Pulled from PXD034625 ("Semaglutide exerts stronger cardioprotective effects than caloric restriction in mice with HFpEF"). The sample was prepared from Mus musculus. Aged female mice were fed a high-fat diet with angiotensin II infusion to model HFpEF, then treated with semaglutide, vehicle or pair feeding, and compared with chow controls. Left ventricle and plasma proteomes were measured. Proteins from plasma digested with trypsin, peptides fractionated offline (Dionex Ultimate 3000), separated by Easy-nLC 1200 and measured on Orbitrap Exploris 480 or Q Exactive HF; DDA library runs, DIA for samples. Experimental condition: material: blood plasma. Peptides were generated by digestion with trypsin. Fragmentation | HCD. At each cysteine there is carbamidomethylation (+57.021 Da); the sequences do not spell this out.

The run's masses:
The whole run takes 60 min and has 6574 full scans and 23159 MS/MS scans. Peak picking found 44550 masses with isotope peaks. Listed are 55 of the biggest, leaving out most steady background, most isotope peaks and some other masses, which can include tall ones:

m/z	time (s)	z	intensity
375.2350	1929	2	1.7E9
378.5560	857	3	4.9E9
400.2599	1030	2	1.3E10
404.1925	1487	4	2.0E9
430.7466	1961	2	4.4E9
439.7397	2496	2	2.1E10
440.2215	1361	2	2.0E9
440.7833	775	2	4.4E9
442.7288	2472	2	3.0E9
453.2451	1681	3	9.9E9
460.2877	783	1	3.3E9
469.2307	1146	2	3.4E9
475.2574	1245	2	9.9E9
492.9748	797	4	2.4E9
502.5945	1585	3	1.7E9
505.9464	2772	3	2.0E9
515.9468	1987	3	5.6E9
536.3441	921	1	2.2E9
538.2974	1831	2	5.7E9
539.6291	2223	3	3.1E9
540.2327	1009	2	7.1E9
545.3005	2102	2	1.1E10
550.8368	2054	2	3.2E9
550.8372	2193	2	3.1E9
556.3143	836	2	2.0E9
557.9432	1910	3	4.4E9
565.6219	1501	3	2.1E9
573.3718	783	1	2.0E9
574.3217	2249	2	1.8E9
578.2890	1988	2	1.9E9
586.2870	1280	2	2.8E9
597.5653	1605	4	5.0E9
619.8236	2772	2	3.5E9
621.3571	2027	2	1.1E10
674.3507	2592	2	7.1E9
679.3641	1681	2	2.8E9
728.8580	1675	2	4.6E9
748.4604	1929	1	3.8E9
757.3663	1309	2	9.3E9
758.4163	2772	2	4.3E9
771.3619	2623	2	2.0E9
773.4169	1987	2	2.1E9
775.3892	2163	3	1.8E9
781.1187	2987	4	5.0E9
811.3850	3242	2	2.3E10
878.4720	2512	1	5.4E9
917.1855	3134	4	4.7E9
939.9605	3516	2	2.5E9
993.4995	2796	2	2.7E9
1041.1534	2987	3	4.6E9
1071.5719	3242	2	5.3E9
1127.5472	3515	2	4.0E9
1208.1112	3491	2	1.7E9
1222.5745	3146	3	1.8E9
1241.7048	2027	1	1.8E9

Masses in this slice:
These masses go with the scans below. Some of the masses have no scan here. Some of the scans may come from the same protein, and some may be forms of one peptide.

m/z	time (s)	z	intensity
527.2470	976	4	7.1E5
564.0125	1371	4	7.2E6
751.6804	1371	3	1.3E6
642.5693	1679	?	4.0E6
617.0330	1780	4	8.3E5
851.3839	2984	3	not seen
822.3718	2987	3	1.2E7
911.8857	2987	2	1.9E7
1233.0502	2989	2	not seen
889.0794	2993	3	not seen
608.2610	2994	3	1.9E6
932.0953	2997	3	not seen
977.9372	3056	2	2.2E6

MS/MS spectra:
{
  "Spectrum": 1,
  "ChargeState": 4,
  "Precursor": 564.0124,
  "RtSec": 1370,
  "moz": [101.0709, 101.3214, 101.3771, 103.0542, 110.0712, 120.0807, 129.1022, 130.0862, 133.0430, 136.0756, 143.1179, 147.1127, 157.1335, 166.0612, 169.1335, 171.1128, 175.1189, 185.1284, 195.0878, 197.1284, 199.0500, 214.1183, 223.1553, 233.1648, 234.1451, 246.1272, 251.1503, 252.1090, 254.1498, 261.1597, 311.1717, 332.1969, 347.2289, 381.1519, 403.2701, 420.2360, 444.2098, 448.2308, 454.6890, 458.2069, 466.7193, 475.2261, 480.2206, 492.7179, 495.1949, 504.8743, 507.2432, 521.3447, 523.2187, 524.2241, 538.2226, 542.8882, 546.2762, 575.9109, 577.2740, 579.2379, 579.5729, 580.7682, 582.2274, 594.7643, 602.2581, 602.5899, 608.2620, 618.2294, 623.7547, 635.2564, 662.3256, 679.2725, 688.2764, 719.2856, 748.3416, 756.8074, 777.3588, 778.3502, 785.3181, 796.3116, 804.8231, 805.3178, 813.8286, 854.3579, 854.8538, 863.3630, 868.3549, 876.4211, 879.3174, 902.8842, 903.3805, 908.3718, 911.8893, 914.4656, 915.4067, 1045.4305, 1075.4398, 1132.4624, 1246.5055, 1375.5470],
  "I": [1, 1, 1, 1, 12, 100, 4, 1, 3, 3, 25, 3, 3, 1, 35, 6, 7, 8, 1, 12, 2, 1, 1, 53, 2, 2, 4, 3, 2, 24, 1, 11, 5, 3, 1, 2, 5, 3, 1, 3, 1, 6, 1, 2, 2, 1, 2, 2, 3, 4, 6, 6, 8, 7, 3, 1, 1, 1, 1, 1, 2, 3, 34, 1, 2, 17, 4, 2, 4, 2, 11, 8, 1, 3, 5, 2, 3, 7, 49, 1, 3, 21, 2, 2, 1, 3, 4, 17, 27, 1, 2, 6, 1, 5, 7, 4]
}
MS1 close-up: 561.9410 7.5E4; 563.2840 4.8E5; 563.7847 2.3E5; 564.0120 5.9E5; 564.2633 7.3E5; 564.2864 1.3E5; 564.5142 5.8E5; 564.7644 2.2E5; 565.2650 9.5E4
What it could be:
1. FLAVPVGGHENSHCICGNER (very strong, 99%)
Explained peaks: 110.0712 (immonium H) | 120.0807 (immonium F) | 133.0430 (immonium C(cam)) | 143.1179 (int(AV-28)) | 157.1335 (int(LA-28)) | 169.1335 (int(VP-28)) | 171.1128 (int(AV)) | 175.1189 (y(1)) | 185.1284 (int(LA)) | 195.0878 (int(GH)) | 197.1284 (int(VP)) | 214.1183 (int(VGG)) | 233.1648 (a(2)) | 252.1090 (int(GGH)) | 254.1498 (int(PVG)) | 261.1597 (b(2)) | 311.1717 (int(PVGG)) | 332.1969 (b(3)) | 381.1519 (int(HEN)) | 448.2308 (int(PVGGH)) | 454.6890 (y(7)^2) | 475.2261 (y(4)) | 504.8743 (y(12)^3) | 523.2187 (y(8)^2) | 542.8882 (y(14)^3) | 575.9109 (y(15)^3) | 577.2740 (int(PVGGHE)) | 608.2620 (y(16)^3) | 618.2294 (y(5)-17) | 623.7547 (y(10)^2) | 635.2564 (y(5)) | 679.2725 (y(11)-18^2) | 688.2764 (y(11)^2) | 748.3416 (y(6)) | 756.8074 (y(12)^2) | 785.3181 (y(13)^2) | 804.8231 (y(14)-18^2) | 805.3178 (y(14)-17^2) | 813.8286 (y(14)^2) | 854.3579 (y(15)-18^2) | 854.8538 (y(15)-17^2) | 863.3630 (y(15)^2) | 902.8842 (y(16)-18^2) | 903.3805 (y(16)-17^2) | 908.3718 (y(7)) | 911.8893 (y(16)^2) | 1045.4305 (y(8)) | 1132.4624 (y(9)) | 1246.5055 (y(10)) | 1375.5470 (y(11))

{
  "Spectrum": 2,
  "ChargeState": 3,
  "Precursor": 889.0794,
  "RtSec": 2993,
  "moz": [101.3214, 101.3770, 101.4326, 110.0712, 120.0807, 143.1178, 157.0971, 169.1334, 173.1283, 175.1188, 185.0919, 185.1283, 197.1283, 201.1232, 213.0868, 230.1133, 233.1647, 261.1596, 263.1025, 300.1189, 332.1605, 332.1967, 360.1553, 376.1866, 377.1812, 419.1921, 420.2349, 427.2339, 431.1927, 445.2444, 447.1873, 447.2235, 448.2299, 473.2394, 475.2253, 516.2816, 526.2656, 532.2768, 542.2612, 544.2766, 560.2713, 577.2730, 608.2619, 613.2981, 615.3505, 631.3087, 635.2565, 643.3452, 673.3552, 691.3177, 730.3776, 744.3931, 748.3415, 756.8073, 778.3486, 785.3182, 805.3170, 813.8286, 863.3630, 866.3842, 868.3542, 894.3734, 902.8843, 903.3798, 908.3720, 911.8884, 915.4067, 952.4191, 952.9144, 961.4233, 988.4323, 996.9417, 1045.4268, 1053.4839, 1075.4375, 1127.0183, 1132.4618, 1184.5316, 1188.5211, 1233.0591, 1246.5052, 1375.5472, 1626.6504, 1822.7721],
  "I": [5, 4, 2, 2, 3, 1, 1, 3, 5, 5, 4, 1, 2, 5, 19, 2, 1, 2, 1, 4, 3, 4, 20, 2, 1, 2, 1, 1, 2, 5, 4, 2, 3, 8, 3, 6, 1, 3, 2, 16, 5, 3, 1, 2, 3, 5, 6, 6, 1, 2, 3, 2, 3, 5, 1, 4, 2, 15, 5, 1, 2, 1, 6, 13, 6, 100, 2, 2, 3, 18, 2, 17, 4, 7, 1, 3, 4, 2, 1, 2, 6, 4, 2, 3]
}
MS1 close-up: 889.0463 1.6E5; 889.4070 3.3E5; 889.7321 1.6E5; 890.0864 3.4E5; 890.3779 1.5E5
Against scan 1, the neutral mass is about 412.20 Da heavier. The peaks in common include that scan's y(9), y(10), y(11), y(12)^2, y(13)^2, y(14)^2, y(15)^2 and y(16)^2. Shifted by that mass: that scan's b(2) to 673.3552 (b(6) here), b(3) to 744.3931 (b(7) here).
What it could be:
1. ISPDFLAVPVGGHENSHCICGNER (very strong, 99%)
Explained peaks: 110.0712 (immonium H) | 120.0807 (immonium F) | 157.0971 (int(VG)) | 169.1334 (int(VP-28)) | 173.1283 (a(2)) | 175.1188 (y(1)) | 185.0919 (int(SP)) | 185.1283 (int(LA)) | 197.1283 (int(VP)) | 201.1232 (b(2)) | 213.0868 (int(PD)) | 233.1647 (int(FL-28)) | 261.1596 (int(FL)) | 263.1025 (int(DF)) | 300.1189 (int(SPD)) | 332.1967 (int(FLA)) | 360.1553 (int(PDF)) | 376.1866 (int(DFL)) | 447.1873 (int(SPDF)) | 447.2235 (int(DFLA)) | 448.2299 (int(PVGGH)) | 473.2394 (int(PDFL)) | 475.2253 (y(4)) | 532.2768 (a(5)) | 542.2612 (b(5)-18) | 544.2766 (int(PDFLA)) | 560.2713 (b(5)) | 577.2730 (int(PVGGHE)) | 635.2565 (y(5)) | 643.3452 (int(PDFLAV)) | 673.3552 (b(6)) | 744.3931 (b(7)) | 748.3415 (y(6)) | 756.8073 (y(12)^2) | 785.3182 (y(13)^2) | 805.3170 (y(14)-17^2) | 813.8286 (y(14)^2) | 863.3630 (y(15)^2) | 902.8843 (y(16)-18^2) | 903.3798 (y(16)-17^2) | 908.3720 (y(7)) | 911.8884 (y(16)^2) | 952.4191 (y(17)-18^2) | 952.9144 (y(17)-17^2) | 961.4233 (y(17)^2) | 988.4323 (y(18)-17^2) | 996.9417 (y(18)^2) | 1045.4268 (y(8)) | 1053.4839 (y(19)^2) | 1127.0183 (y(20)^2) | 1132.4618 (y(9)) | 1184.5316 (y(21)^2) | 1233.0591 (y(22)^2) | 1246.5052 (y(10)) | 1375.5472 (y(11)) | 1626.6504 (y(14)) | 1822.7721 (y(16))

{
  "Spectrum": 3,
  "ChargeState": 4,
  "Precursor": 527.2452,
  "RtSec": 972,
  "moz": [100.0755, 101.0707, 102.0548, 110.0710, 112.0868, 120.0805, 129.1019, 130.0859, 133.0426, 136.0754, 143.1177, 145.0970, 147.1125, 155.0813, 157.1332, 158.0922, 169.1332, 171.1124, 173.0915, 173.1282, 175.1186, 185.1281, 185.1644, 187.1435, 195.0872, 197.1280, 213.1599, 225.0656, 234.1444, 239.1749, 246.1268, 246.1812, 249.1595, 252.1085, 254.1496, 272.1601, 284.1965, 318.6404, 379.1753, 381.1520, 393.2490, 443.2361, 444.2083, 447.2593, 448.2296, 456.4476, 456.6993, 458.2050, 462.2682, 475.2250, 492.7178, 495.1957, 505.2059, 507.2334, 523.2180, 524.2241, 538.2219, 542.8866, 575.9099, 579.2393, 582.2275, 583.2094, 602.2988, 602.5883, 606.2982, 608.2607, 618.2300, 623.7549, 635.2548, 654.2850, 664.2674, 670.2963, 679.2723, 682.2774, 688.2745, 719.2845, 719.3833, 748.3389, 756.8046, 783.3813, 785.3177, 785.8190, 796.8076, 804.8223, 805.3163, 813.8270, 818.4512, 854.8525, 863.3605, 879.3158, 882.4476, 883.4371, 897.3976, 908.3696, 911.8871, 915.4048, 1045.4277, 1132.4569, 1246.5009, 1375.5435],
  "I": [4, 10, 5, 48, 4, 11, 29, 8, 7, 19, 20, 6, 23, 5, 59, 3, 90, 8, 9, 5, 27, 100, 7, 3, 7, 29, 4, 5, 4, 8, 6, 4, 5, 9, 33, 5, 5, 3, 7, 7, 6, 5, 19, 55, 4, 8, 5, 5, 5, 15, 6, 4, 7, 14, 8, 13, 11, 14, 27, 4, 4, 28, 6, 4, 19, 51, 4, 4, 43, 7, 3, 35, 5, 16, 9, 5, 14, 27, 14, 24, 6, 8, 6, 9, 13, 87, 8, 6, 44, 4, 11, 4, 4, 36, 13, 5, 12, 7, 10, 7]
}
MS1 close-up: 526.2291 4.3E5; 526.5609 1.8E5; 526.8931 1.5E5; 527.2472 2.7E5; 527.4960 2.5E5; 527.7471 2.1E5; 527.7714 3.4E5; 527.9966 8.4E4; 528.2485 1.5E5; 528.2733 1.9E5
Compared with scan 1, this peptide measures about 147.07 Da lighter. Recurring here: that scan's y(12)^2, y(13)^2, y(14)^2, y(14)^3, y(15)^2, y(15)^3, y(16)^2 and y(16)^3. Moved by the same mass: scan 1's b(3) to 185.1281 (b(2) here).
What it could be:
1. LAVPVGGHENSHCICGNER (very strong, 99%)
Explained peaks: 102.0548 (immonium E) | 110.0710 (immonium H) | 112.0868 (immonium R-17) | 133.0426 (immonium C(cam)) | 143.1177 (int(AV-28)) | 157.1332 (a(2)) | 158.0922 (y(1)-17) | 169.1332 (int(VP-28)) | 171.1124 (int(AV)) | 175.1186 (y(1)) | 185.1281 (b(2)) | 195.0872 (int(GH)) | 197.1280 (int(VP)) | 252.1085 (int(GGH)) | 254.1496 (int(PVG)) | 284.1965 (b(3)) | 381.1520 (int(HEN)) | 448.2296 (int(PVGGH)) | 456.4476 (y(16)^4) | 456.6993 (y(16)^4 M+1) | 475.2250 (y(4)) | 523.2180 (y(8)^2) | 542.8866 (y(14)^3) | 575.9099 (y(15)^3) | 608.2607 (y(16)^3) | 618.2300 (y(5)-17) | 623.7549 (y(10)^2) | 635.2548 (y(5)) | 679.2723 (y(11)-18^2) | 688.2745 (y(11)^2) | 748.3389 (y(6)) | 756.8046 (y(12)^2) | 785.3177 (y(13)^2) | 785.8190 (y(13)^2 M+1) | 804.8223 (y(14)-18^2) | 805.3163 (y(14)-17^2) | 813.8270 (y(14)^2) | 854.8525 (y(15)-17^2) | 863.3605 (y(15)^2) | 908.3696 (y(7)) | 911.8871 (y(16)^2) | 1045.4277 (y(8)) | 1132.4569 (y(9)) | 1246.5009 (y(10)) | 1375.5435 (y(11))

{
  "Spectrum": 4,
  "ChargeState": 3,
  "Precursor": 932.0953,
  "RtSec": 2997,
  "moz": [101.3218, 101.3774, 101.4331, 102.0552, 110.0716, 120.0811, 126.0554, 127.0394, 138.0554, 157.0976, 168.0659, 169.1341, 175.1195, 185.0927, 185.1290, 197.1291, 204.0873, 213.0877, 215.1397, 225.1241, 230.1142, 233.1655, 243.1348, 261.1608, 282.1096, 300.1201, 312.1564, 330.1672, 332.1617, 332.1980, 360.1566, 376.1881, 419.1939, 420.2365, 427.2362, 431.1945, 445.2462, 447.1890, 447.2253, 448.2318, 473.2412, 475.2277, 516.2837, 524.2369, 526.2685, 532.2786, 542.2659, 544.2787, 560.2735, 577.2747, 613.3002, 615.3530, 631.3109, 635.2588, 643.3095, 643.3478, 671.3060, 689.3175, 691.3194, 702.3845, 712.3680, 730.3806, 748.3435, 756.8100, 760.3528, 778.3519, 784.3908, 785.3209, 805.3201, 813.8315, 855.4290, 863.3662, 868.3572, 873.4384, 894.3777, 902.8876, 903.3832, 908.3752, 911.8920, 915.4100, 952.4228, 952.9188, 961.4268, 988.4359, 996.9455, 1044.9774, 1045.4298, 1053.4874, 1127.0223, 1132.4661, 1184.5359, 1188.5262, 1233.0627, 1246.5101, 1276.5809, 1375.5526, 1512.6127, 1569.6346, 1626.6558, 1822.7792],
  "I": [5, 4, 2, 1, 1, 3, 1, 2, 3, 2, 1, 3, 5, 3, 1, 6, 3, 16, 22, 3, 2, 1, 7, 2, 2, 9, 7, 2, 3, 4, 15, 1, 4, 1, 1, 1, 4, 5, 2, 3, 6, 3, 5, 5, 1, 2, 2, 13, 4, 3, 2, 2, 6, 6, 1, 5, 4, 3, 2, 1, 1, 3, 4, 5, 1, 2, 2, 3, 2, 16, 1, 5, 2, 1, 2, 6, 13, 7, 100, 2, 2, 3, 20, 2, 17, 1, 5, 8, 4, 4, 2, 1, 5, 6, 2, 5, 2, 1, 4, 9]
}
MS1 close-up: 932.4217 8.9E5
Relative to scan 2, this peptide measures about 129.05 Da heavier. The peaks in common include scan 2's y(16), y(16)^2, y(17)^2, y(18)^2, y(19)^2, y(20)^2, y(21)^2 and y(22)^2. Moved by the same mass: scan 2's b(2) to 330.1672 (b(3) here), b(5) to 689.3175 (b(6) here), b(7) to 873.4384 (b(8) here).
What it could be:
1. EISPDFLAVPVGGHENSHCICGNER (very strong, 99%)
Explained peaks: 102.0552 (a(1)) | 110.0716 (immonium H) | 120.0811 (immonium F) | 157.0976 (int(VG)) | 169.1341 (int(VP-28)) | 175.1195 (y(1)) | 185.0927 (int(SP)) | 185.1290 (int(LA)) | 197.1291 (int(VP)) | 213.0877 (int(PD)) | 215.1397 (a(2)) | 225.1241 (b(2)-18) | 233.1655 (int(FL-28)) | 243.1348 (b(2)) | 261.1608 (int(FL)) | 282.1096 (int(SPD-18)) | 300.1201 (int(SPD)) | 312.1564 (b(3)-18) | 330.1672 (b(3)) | 332.1980 (int(FLA)) | 360.1566 (int(PDF)) | 376.1881 (int(DFL)) | 447.1890 (int(SPDF)) | 447.2253 (int(DFLA)) | 448.2318 (int(PVGGH)) | 473.2412 (int(PDFL)) | 475.2277 (y(4)) | 524.2369 (b(5)-18) | 544.2787 (int(PDFLA)) | 577.2747 (int(PVGGHE)) | 635.2588 (y(5)) | 643.3478 (int(PDFLAV)) | 671.3060 (b(6)-18) | 689.3175 (b(6)) | 748.3435 (y(6)) | 756.8100 (y(12)^2) | 784.3908 (b(7)-18) | 785.3209 (y(13)^2) | 805.3201 (y(14)-17^2) | 813.8315 (y(14)^2) | 855.4290 (b(8)-18) | 863.3662 (y(15)^2) | 873.4384 (b(8)) | 902.8876 (y(16)-18^2) | 903.3832 (y(16)-17^2) | 908.3752 (y(7)) | 911.8920 (y(16)^2) | 952.4228 (y(17)-18^2) | 952.9188 (y(17)-17^2) | 961.4268 (y(17)^2) | 988.4359 (y(18)-17^2) | 996.9455 (y(18)^2) | 1044.9774 (y(19)-17^2) | 1045.4298 (y(8)) | 1053.4874 (y(19)^2) | 1127.0223 (y(20)^2) | 1132.4661 (y(9)) | 1184.5359 (y(21)^2) | 1233.0627 (y(22)^2) | 1246.5101 (y(10)) | 1276.5809 (y(23)^2) | 1375.5526 (y(11)) | 1512.6127 (y(12)) | 1569.6346 (y(13)) | 1626.6558 (y(14)) | 1822.7792 (y(16))

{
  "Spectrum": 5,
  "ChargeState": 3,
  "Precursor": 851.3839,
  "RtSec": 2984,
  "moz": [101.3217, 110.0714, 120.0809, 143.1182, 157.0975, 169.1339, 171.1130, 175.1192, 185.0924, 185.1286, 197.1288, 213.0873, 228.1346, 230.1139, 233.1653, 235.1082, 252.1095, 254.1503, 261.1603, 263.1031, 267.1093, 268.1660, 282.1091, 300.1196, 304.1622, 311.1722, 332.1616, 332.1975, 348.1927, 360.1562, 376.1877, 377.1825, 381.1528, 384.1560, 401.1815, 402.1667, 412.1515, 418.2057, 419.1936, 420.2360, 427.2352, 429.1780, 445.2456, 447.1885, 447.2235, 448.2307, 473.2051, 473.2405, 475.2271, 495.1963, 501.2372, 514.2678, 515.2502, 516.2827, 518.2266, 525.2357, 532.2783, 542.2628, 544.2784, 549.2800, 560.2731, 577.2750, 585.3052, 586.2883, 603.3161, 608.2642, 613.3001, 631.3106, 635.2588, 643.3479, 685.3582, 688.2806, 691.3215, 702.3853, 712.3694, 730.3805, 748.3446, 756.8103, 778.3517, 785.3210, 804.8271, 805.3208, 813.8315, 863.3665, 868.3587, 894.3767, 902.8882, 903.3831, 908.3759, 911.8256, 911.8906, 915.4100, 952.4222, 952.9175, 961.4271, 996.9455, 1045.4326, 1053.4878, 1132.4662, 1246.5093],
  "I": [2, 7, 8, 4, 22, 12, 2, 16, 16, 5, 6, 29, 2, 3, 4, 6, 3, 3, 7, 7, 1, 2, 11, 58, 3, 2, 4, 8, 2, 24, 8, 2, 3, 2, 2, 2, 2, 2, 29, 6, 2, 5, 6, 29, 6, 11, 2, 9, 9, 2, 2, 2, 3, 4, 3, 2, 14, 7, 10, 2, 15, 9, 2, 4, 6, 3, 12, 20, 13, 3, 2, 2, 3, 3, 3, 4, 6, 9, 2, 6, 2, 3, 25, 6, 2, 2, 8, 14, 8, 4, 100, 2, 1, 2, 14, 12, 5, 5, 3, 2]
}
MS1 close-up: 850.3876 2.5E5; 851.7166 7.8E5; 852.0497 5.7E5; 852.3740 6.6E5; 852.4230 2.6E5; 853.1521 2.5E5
Against scan 2, the neutral mass is about 113.09 Da lighter. Recurring here: that scan's y(12)^2, y(13)^2, y(14)^2, y(15)^2, y(16)^2, y(17)^2, y(18)^2 and y(19)^2. Moved by the same mass: scan 2's b(5) to 447.1885 (b(4) here), b(6) to 560.2731 (b(5) here), b(7) to 631.3106 (b(6) here).
What it could be:
1. SPDFLAVPVGGHENSHCICGNER (very strong, 99%)
Explained peaks: 110.0714 (immonium H) | 120.0809 (immonium F) | 143.1182 (int(AV-28)) | 157.0975 (a(2)) | 169.1339 (int(VP-28)) | 171.1130 (int(AV)) | 175.1192 (y(1)) | 185.0924 (b(2)) | 185.1286 (int(LA)) | 197.1288 (int(VP)) | 213.0873 (int(PD)) | 233.1653 (int(FL-28)) | 235.1082 (int(DF-28)) | 252.1095 (int(GGH)) | 254.1503 (int(PVG)) | 261.1603 (int(FL)) | 263.1031 (int(DF)) | 267.1093 (int(HE)) | 268.1660 (int(AVP)) | 282.1091 (b(3)-18) | 300.1196 (b(3)) | 304.1622 (y(2)) | 311.1722 (int(PVGG)) | 332.1975 (int(FLA)) | 360.1562 (int(PDF)) | 376.1877 (int(DFL)) | 381.1528 (int(HEN)) | 401.1815 (y(3)-17) | 418.2057 (y(3)) | 419.1936 (a(4)) | 429.1780 (b(4)-18) | 447.1885 (b(4)) | 447.2235 (int(DFLA)) | 448.2307 (int(PVGGH)) | 473.2405 (int(PDFL)) | 475.2271 (y(4)) | 532.2783 (a(5)) | 542.2628 (b(5)-18) | 544.2784 (int(PDFLA)) | 560.2731 (b(5)) | 577.2750 (int(PVGGHE)) | 603.3161 (a(6)) | 613.3001 (b(6)-18) | 631.3106 (b(6)) | 635.2588 (y(5)) | 643.3479 (int(PDFLAV)) | 688.2806 (y(11)^2) | 702.3853 (a(7)) | 712.3694 (b(7)-18) | 730.3805 (b(7)) | 748.3446 (y(6)) | 756.8103 (y(12)^2) | 785.3210 (y(13)^2) | 804.8271 (y(14)-18^2) | 805.3208 (y(14)-17^2) | 813.8315 (y(14)^2) | 863.3665 (y(15)^2) | 902.8882 (y(16)-18^2) | 903.3831 (y(16)-17^2) | 908.3759 (y(7)) | 911.8906 (y(16)^2) | 952.4222 (y(17)-18^2) | 952.9175 (y(17)-17^2) | 961.4271 (y(17)^2) | 996.9455 (y(18)^2) | 1045.4326 (y(8)) | 1053.4878 (y(19)^2) | 1132.4662 (y(9)) | 1246.5093 (y(10))

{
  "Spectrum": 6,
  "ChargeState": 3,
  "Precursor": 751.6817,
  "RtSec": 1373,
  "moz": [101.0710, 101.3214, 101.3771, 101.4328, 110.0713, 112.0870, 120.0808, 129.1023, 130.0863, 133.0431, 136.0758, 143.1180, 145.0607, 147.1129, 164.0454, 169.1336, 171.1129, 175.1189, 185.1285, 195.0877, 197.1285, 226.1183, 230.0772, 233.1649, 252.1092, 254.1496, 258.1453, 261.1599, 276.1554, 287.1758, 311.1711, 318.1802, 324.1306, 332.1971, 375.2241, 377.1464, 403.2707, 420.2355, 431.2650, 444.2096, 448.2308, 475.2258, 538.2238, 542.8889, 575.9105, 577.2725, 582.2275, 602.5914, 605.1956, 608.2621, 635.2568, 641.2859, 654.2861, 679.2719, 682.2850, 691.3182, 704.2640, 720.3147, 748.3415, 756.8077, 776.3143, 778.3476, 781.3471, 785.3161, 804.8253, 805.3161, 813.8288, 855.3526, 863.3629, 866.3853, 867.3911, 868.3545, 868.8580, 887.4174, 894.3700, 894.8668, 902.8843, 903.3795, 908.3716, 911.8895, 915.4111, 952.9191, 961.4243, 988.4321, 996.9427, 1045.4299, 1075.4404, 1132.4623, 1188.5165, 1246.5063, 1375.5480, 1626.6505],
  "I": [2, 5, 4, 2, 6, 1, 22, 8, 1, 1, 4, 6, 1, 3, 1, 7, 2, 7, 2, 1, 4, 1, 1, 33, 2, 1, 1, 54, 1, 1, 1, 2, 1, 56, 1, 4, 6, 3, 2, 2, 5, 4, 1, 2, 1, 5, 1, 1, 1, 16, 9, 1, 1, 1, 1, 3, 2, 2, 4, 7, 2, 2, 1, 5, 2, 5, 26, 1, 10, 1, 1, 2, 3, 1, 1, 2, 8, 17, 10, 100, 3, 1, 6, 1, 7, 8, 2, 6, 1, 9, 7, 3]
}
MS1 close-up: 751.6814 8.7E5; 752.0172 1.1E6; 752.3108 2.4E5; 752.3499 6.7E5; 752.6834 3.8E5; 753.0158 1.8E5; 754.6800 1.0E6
Same neutral mass as scan 1, at another charge and at about the same time. The peaks in common include that scan's y(9), y(10), y(11), y(12)^2, y(13)^2, y(14)^2, y(15)^2 and y(16)^2.
What it could be:
1. FLAVPVGGHENSHCICGNER (very strong, 99%)
Explained peaks: 110.0713 (immonium H) | 112.0870 (immonium R-17) | 120.0808 (immonium F) | 133.0431 (immonium C(cam)) | 143.1180 (int(AV-28)) | 169.1336 (int(VP-28)) | 171.1129 (int(AV)) | 175.1189 (y(1)) | 185.1285 (int(LA)) | 195.0877 (int(GH)) | 197.1285 (int(VP)) | 233.1649 (a(2)) | 252.1092 (int(GGH)) | 254.1496 (int(PVG)) | 261.1599 (b(2)) | 311.1711 (int(PVGG)) | 324.1306 (int(GHE)) | 332.1971 (b(3)) | 403.2707 (a(4)) | 431.2650 (b(4)) | 448.2308 (int(PVGGH)) | 475.2258 (y(4)) | 577.2725 (int(PVGGHE)) | 635.2568 (y(5)) | 641.2859 (y(17)^3) | 679.2719 (y(11)-18^2) | 748.3415 (y(6)) | 756.8077 (y(12)^2) | 776.3143 (y(13)-18^2) | 785.3161 (y(13)^2) | 804.8253 (y(14)-18^2) | 805.3161 (y(14)-17^2) | 813.8288 (y(14)^2) | 863.3629 (y(15)^2) | 902.8843 (y(16)-18^2) | 903.3795 (y(16)-17^2) | 908.3716 (y(7)) | 911.8895 (y(16)^2) | 952.9191 (y(17)-17^2) | 961.4243 (y(17)^2) | 988.4321 (y(18)-17^2) | 996.9427 (y(18)^2) | 1045.4299 (y(8)) | 1132.4623 (y(9)) | 1246.5063 (y(10)) | 1375.5480 (y(11)) | 1626.6505 (y(14))

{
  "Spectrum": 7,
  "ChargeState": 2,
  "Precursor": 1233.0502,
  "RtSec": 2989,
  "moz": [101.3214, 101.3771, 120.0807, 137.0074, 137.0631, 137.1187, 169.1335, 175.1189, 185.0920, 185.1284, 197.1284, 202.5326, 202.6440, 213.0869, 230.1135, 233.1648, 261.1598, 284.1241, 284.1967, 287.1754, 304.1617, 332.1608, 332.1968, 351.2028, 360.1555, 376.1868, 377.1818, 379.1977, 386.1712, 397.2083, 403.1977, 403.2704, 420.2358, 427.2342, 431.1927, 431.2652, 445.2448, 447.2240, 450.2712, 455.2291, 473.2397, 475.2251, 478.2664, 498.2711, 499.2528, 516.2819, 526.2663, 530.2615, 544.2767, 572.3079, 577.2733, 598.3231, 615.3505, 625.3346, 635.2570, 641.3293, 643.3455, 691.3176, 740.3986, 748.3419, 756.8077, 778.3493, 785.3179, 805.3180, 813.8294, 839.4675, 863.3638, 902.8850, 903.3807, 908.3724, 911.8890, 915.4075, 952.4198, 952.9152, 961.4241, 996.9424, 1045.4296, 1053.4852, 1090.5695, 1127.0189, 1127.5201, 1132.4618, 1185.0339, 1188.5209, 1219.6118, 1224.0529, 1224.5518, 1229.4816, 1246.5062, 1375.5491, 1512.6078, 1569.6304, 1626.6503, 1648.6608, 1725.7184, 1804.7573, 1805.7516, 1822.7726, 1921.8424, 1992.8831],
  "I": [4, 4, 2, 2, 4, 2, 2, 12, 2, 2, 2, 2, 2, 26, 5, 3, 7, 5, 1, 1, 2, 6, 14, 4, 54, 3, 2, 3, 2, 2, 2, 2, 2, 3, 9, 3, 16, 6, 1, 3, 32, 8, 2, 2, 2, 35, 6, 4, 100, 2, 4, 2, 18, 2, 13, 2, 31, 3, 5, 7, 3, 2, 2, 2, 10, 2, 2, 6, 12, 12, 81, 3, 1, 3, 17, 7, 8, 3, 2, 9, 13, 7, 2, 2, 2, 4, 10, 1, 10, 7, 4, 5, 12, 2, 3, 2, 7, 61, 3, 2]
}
Against scan 5, this peptide measures about 87.04 Da lighter. Shared peaks include that scan's y(12)^2, y(13)^2, y(14)^2, y(15)^2, y(16)^2, y(17)^2, y(18)^2 and y(19)^2. Moved by the same mass: scan 5's b(5) to 473.2397 (b(4) here), b(6) to 544.2767 (b(5) here), b(7) to 643.3455 (b(6) here).
What it could be:
1. PDFLAVPVGGHENSHCICGNER (strong, 90%)
Explained peaks: 120.0807 (immonium F) | 169.1335 (int(VP-28)) | 175.1189 (y(1)) | 185.0920 (a(2)) | 185.1284 (int(LA)) | 197.1284 (int(VP)) | 213.0869 (b(2)) | 233.1648 (int(FL-28)) | 261.1598 (int(FL)) | 284.1967 (int(LAV)) | 304.1617 (y(2)) | 332.1608 (a(3)) | 332.1968 (int(FLA)) | 360.1555 (b(3)) | 376.1868 (int(DFL)) | 431.2652 (int(FLAV)) | 445.2448 (a(4)) | 447.2240 (int(DFLA)) | 455.2291 (b(4)-18) | 473.2397 (b(4)) | 475.2251 (y(4)) | 516.2819 (a(5)) | 526.2663 (b(5)-18) | 544.2767 (b(5)) | 577.2733 (int(PVGGHE)) | 615.3505 (a(6)) | 625.3346 (b(6)-18) | 635.2570 (y(5)) | 643.3455 (b(6)) | 740.3986 (b(7)) | 748.3419 (y(6)) | 756.8077 (y(12)^2) | 785.3179 (y(13)^2) | 805.3180 (y(14)-17^2) | 813.8294 (y(14)^2) | 839.4675 (b(8)) | 863.3638 (y(15)^2) | 902.8850 (y(16)-18^2) | 903.3807 (y(16)-17^2) | 908.3724 (y(7)) | 911.8890 (y(16)^2) | 952.4198 (y(17)-18^2) | 952.9152 (y(17)-17^2) | 961.4241 (y(17)^2) | 996.9424 (y(18)^2) | 1045.4296 (y(8)) | 1053.4852 (y(19)^2) | 1090.5695 (b(11)) | 1127.0189 (y(20)^2) | 1127.5201 (y(20)^2 M+1) | 1132.4618 (y(9)) | 1219.6118 (b(12)) | 1224.0529 (parent-18^2) | 1224.5518 (parent-17^2) | 1229.4816 (y(10)-17) | 1246.5062 (y(10)) | 1375.5491 (y(11)) | 1512.6078 (y(12)) | 1569.6304 (y(13)) | 1626.6503 (y(14)) | 1725.7184 (y(15)) | 1804.7573 (y(16)-18) | 1805.7516 (y(16)-17) | 1822.7726 (y(16)) | 1921.8424 (y(17)) | 1992.8831 (y(18))

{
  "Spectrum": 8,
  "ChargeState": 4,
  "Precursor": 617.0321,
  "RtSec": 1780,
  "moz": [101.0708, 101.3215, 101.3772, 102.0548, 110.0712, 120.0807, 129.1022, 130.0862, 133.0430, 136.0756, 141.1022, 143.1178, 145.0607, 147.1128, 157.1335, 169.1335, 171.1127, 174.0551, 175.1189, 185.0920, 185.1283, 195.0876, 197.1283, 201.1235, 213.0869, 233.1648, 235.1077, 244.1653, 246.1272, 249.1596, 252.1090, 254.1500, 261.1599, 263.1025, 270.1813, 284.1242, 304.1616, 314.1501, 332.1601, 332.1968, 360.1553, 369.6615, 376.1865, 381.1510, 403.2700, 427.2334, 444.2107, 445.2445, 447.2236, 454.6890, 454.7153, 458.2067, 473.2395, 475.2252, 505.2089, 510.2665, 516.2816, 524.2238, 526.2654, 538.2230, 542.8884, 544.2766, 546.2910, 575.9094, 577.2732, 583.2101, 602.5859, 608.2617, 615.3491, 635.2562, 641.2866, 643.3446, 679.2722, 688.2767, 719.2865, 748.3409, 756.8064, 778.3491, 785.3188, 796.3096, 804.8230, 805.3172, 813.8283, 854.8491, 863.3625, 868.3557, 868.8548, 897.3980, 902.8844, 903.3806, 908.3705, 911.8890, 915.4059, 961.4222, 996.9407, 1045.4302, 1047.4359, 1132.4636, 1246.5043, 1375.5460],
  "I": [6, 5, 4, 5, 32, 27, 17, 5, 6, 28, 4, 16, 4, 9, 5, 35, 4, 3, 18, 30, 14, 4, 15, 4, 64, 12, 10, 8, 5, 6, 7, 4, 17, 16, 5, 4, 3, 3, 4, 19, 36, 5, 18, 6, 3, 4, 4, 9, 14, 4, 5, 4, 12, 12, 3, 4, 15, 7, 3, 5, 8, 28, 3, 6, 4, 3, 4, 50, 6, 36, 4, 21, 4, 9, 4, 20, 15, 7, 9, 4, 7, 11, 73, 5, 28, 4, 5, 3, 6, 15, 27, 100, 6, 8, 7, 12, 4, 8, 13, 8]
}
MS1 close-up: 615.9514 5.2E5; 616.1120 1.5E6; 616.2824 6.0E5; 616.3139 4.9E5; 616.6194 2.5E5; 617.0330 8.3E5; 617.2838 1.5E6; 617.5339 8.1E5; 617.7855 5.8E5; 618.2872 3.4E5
The same neutral mass as scan 7, at another charge, but 20 min earlier. Shared peaks include that scan's y(11), y(12)^2, y(13)^2, y(14)^2, y(15)^2, y(16)^2, y(17)^2 and y(18)^2.
What it could be:
1. PDFLAVPVGGHENSHCICGNER (very strong, 99%)
Explained peaks: 102.0548 (immonium E) | 110.0712 (immonium H) | 120.0807 (immonium F) | 133.0430 (immonium C(cam)) | 143.1178 (int(AV-28)) | 157.1335 (int(LA-28)) | 169.1335 (int(VP-28)) | 171.1127 (int(AV)) | 175.1189 (y(1)) | 185.0920 (a(2)) | 185.1283 (int(LA)) | 195.0876 (int(GH)) | 197.1283 (int(VP)) | 213.0869 (b(2)) | 233.1648 (int(FL-28)) | 235.1077 (int(DF-28)) | 252.1090 (int(GGH)) | 254.1500 (int(PVG)) | 261.1599 (int(FL)) | 263.1025 (int(DF)) | 304.1616 (y(2)) | 332.1601 (a(3)) | 332.1968 (int(FLA)) | 360.1553 (b(3)) | 376.1865 (int(DFL)) | 381.1510 (int(HEN)) | 445.2445 (a(4)) | 447.2236 (int(DFLA)) | 454.6890 (y(7)^2) | 473.2395 (b(4)) | 475.2252 (y(4)) | 516.2816 (a(5)) | 526.2654 (b(5)-18) | 542.8884 (y(14)^3) | 544.2766 (b(5)) | 575.9094 (y(15)^3) | 577.2732 (int(PVGGHE)) | 608.2617 (y(16)^3) | 615.3491 (a(6)) | 635.2562 (y(5)) | 641.2866 (y(17)^3) | 643.3446 (b(6)) | 679.2722 (y(11)-18^2) | 688.2767 (y(11)^2) | 748.3409 (y(6)) | 756.8064 (y(12)^2) | 785.3188 (y(13)^2) | 804.8230 (y(14)-18^2) | 805.3172 (y(14)-17^2) | 813.8283 (y(14)^2) | 854.8491 (y(15)-17^2) | 863.3625 (y(15)^2) | 902.8844 (y(16)-18^2) | 903.3806 (y(16)-17^2) | 908.3705 (y(7)) | 911.8890 (y(16)^2) | 961.4222 (y(17)^2) | 996.9407 (y(18)^2) | 1045.4302 (y(8)) | 1132.4636 (y(9)) | 1246.5043 (y(10)) | 1375.5460 (y(11))

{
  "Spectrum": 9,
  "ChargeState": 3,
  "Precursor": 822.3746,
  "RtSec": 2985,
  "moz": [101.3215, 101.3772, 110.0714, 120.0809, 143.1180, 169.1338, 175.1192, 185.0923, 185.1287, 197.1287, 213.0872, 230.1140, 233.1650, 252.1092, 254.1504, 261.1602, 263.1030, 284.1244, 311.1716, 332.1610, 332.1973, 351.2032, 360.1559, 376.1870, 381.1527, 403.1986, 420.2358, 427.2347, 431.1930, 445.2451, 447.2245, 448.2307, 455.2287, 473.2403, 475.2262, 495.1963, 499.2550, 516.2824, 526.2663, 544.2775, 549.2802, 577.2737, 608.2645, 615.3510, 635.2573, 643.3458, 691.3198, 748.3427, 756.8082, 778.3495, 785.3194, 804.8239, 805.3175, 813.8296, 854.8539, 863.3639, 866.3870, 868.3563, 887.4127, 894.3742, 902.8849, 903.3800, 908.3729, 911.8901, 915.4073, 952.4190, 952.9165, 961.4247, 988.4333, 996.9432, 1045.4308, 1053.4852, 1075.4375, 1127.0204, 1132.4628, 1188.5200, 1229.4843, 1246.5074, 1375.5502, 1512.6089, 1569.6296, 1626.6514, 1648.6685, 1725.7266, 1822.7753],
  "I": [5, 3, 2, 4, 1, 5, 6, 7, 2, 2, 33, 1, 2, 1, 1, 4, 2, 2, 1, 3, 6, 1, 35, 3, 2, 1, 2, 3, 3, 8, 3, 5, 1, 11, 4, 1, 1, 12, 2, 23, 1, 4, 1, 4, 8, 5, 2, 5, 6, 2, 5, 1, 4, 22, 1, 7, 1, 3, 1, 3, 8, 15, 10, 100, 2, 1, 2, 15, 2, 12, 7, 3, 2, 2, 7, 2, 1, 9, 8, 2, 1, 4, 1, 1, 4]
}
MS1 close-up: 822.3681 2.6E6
Same neutral mass as scan 8, in a different charge state, but 20 min later. The peaks in common include that scan's y(11), y(12)^2, y(13)^2, y(14)^2, y(15)^2, y(16)^2, y(17)^2 and y(18)^2.
What it could be:
1. PDFLAVPVGGHENSHCICGNER (very strong, 99%)
Explained peaks: 110.0714 (immonium H) | 120.0809 (immonium F) | 169.1338 (int(VP-28)) | 175.1192 (y(1)) | 185.0923 (a(2)) | 185.1287 (int(LA)) | 197.1287 (int(VP)) | 213.0872 (b(2)) | 233.1650 (int(FL-28)) | 252.1092 (int(GGH)) | 254.1504 (int(PVG)) | 261.1602 (int(FL)) | 263.1030 (int(DF)) | 311.1716 (int(PVGG)) | 332.1610 (a(3)) | 332.1973 (int(FLA)) | 360.1559 (b(3)) | 376.1870 (int(DFL)) | 381.1527 (int(HEN)) | 445.2451 (a(4)) | 447.2245 (int(DFLA)) | 448.2307 (int(PVGGH)) | 455.2287 (b(4)-18) | 473.2403 (b(4)) | 475.2262 (y(4)) | 516.2824 (a(5)) | 526.2663 (b(5)-18) | 544.2775 (b(5)) | 577.2737 (int(PVGGHE)) | 615.3510 (a(6)) | 635.2573 (y(5)) | 643.3458 (b(6)) | 748.3427 (y(6)) | 756.8082 (y(12)^2) | 785.3194 (y(13)^2) | 804.8239 (y(14)-18^2) | 805.3175 (y(14)-17^2) | 813.8296 (y(14)^2) | 854.8539 (y(15)-17^2) | 863.3639 (y(15)^2) | 902.8849 (y(16)-18^2) | 903.3800 (y(16)-17^2) | 908.3729 (y(7)) | 911.8901 (y(16)^2) | 952.4190 (y(17)-18^2) | 952.9165 (y(17)-17^2) | 961.4247 (y(17)^2) | 988.4333 (y(18)-17^2) | 996.9432 (y(18)^2) | 1045.4308 (y(8)) | 1053.4852 (y(19)^2) | 1127.0204 (y(20)^2) | 1132.4628 (y(9)) | 1229.4843 (y(10)-17) | 1246.5074 (y(10)) | 1375.5502 (y(11)) | 1512.6089 (y(12)) | 1569.6296 (y(13)) | 1626.6514 (y(14)) | 1725.7266 (y(15)) | 1822.7753 (y(16))

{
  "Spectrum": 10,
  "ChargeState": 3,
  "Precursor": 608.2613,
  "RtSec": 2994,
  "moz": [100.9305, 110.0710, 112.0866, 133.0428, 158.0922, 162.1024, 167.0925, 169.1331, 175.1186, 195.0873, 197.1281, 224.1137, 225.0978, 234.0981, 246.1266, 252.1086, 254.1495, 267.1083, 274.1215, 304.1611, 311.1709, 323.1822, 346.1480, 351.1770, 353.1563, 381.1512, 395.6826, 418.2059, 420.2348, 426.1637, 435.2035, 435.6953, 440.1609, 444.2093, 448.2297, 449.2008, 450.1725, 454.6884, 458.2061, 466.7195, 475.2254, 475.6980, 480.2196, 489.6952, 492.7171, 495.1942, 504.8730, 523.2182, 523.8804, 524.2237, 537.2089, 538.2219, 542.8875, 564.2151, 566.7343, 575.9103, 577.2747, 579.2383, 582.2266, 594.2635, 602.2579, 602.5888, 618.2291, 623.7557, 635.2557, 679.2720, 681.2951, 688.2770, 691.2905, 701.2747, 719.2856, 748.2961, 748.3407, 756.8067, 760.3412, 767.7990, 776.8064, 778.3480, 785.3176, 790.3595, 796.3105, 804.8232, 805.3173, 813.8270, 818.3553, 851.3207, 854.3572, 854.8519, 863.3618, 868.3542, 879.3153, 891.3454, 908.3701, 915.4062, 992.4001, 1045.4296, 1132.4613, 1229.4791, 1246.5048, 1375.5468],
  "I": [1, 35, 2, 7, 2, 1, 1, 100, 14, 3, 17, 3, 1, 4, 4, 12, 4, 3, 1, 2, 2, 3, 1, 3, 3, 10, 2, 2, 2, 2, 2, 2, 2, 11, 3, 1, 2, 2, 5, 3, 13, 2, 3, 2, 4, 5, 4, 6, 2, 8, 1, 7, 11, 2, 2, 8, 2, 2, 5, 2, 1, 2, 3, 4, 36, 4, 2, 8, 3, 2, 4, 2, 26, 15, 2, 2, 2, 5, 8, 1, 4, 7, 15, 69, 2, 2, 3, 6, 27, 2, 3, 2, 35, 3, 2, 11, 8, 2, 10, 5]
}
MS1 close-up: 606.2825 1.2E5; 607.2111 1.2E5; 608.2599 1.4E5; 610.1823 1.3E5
Against scan 3, this peptide measures about 283.19 Da lighter. The peaks in common include that scan's y(11), y(11)^2, y(12)^2, y(13)^2, y(14)^2, y(14)^3, y(15)^2 and y(15)^3.
What it could be:
1. PVGGHENSHCICGNER (very strong, 99%)
Explained peaks: 110.0710 (immonium H) | 112.0866 (immonium R-17) | 133.0428 (immonium C(cam)) | 158.0922 (y(1)-17) | 167.0925 (int(GH-28)) | 169.1331 (a(2)) | 175.1186 (y(1)) | 195.0873 (int(GH)) | 197.1281 (b(2)) | 225.0978 (int(SH)) | 246.1266 (int(CI-28)) | 252.1086 (int(GGH)) | 254.1495 (b(3)) | 267.1083 (int(HE)) | 274.1215 (int(CI)) | 304.1611 (y(2)) | 311.1709 (b(4)) | 351.1770 (int(VGGH)) | 381.1512 (int(HEN)) | 418.2059 (y(3)) | 420.2348 (a(5)) | 448.2297 (b(5)) | 449.2008 (b(9)-18^2) | 454.6884 (y(7)^2) | 458.2061 (b(9)^2) | 475.2254 (y(4)) | 523.2182 (y(8)^2) | 523.8804 (y(13)^3) | 538.2219 (b(10)^2) | 542.8875 (y(14)^3) | 566.7343 (y(9)^2) | 575.9103 (y(15)^3) | 577.2747 (b(6)) | 602.2579 (parent-18^3) | 602.5888 (parent-17^3) | 618.2291 (y(5)-17) | 623.7557 (y(10)^2) | 635.2557 (y(5)) | 679.2720 (y(11)-18^2) | 688.2770 (y(11)^2) | 748.2961 (y(12)-17^2) | 748.3407 (y(6)) | 756.8067 (y(12)^2) | 760.3412 (b(8)-18) | 776.8064 (y(13)-17^2) | 778.3480 (b(8)) | 785.3176 (y(13)^2) | 804.8232 (y(14)-18^2) | 805.3173 (y(14)-17^2) | 813.8270 (y(14)^2) | 854.3572 (y(15)-18^2) | 854.8519 (y(15)-17^2) | 863.3618 (y(15)^2) | 891.3454 (y(7)-17) | 908.3701 (y(7)) | 915.4062 (b(9)) | 1045.4296 (y(8)) | 1132.4613 (y(9)) | 1229.4791 (y(10)-17) | 1246.5048 (y(10)) | 1375.5468 (y(11))

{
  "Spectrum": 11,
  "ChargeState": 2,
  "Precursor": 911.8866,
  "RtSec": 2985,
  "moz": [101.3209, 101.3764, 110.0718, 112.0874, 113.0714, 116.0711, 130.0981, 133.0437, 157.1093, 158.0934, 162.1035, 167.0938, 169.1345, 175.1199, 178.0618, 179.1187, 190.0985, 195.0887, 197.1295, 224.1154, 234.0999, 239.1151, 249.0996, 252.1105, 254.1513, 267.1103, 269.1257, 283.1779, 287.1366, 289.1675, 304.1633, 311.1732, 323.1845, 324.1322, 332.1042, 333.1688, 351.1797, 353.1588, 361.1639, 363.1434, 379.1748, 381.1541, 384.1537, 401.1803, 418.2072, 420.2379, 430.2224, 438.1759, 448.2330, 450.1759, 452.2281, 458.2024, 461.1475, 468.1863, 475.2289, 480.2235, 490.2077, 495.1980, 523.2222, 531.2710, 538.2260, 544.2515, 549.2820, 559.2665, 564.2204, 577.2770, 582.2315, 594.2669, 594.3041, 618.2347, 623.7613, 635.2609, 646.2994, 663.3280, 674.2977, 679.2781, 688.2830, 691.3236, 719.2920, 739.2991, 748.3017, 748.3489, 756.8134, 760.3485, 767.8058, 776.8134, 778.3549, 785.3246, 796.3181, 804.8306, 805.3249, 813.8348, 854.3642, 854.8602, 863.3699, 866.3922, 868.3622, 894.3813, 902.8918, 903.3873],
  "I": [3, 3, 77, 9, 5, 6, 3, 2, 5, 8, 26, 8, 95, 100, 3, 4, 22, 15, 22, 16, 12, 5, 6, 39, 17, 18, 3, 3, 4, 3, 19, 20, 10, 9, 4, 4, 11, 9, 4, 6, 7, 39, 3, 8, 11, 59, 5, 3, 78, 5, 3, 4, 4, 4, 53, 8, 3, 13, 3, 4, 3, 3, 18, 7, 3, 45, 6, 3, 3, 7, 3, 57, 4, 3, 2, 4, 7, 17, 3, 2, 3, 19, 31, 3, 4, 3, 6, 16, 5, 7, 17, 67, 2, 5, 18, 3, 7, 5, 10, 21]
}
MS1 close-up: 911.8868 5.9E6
Same neutral mass as scan 10, in a different charge state and at about the same time. Recurring here: that scan's y(6), y(8)^2, y(10)^2, y(11)^2, y(12)^2, y(13)^2, y(14)^2 and y(15)^2.
What it could be:
1. PVGGHENSHCICGNER (very strong, 99%)
Explained peaks: 110.0718 (immonium H) | 112.0874 (immonium R-17) | 133.0437 (immonium C(cam)) | 157.1093 (y(1)-18) | 158.0934 (y(1)-17) | 167.0938 (int(GH-28)) | 169.1345 (a(2)) | 175.1199 (y(1)) | 179.1187 (b(2)-18) | 195.0887 (int(GH)) | 197.1295 (b(2)) | 239.1151 (int(HE-28)) | 249.0996 (int(HE-18)) | 252.1105 (int(GGH)) | 254.1513 (b(3)) | 267.1103 (int(HE)) | 283.1779 (a(4)) | 287.1366 (y(2)-17) | 304.1633 (y(2)) | 311.1732 (b(4)) | 324.1322 (int(GHE)) | 332.1042 (int(CGN)) | 351.1797 (int(VGGH)) | 363.1434 (int(HEN-18)) | 381.1541 (int(HEN)) | 401.1803 (y(3)-17) | 418.2072 (y(3)) | 420.2379 (a(5)) | 430.2224 (b(5)-18) | 438.1759 (int(GHEN)) | 448.2330 (b(5)) | 461.1475 (int(CGNE)) | 468.1863 (int(HENS)) | 475.2289 (y(4)) | 523.2222 (y(8)^2) | 538.2260 (b(10)^2) | 549.2820 (a(6)) | 559.2665 (b(6)-18) | 577.2770 (b(6)) | 618.2347 (y(5)-17) | 623.7613 (y(10)^2) | 635.2609 (y(5)) | 663.3280 (a(7)) | 674.2977 (b(7)-17) | 679.2781 (y(11)-18^2) | 688.2830 (y(11)^2) | 691.3236 (b(7)) | 748.3017 (y(12)-17^2) | 748.3489 (y(6)) | 756.8134 (y(12)^2) | 760.3485 (b(8)-18) | 776.8134 (y(13)-17^2) | 778.3549 (b(8)) | 785.3246 (y(13)^2) | 804.8306 (y(14)-18^2) | 805.3249 (y(14)-17^2) | 813.8348 (y(14)^2) | 854.3642 (y(15)-18^2) | 854.8602 (y(15)-17^2) | 863.3699 (y(15)^2) | 902.8918 (parent-18^2) | 903.3873 (parent-17^2)

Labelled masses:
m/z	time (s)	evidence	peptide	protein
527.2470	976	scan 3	LAVPVGGHENSHCICGNER	Pzp
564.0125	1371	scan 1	FLAVPVGGHENSHCICGNER	Pzp
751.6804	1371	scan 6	FLAVPVGGHENSHCICGNER	Pzp
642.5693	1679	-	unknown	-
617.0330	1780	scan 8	PDFLAVPVGGHENSHCICGNER	Pzp
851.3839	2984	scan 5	SPDFLAVPVGGHENSHCICGNER	Pzp
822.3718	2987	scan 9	PDFLAVPVGGHENSHCICGNER	Pzp
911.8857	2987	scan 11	PVGGHENSHCICGNER	Pzp
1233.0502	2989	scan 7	PDFLAVPVGGHENSHCICGNER	Pzp
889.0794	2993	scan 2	ISPDFLAVPVGGHENSHCICGNER	Pzp
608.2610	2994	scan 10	PVGGHENSHCICGNER	Pzp
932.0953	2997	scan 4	EISPDFLAVPVGGHENSHCICGNER	Pzp
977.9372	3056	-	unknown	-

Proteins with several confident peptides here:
- Scans 1, 2, 3, 4, 5, 6, 7, 8, 9, 10 and 11: 7 peptides of Pregnancy zone protein (Pzp, Q61838). These scans cover residues 841-865 of its 1495 residues.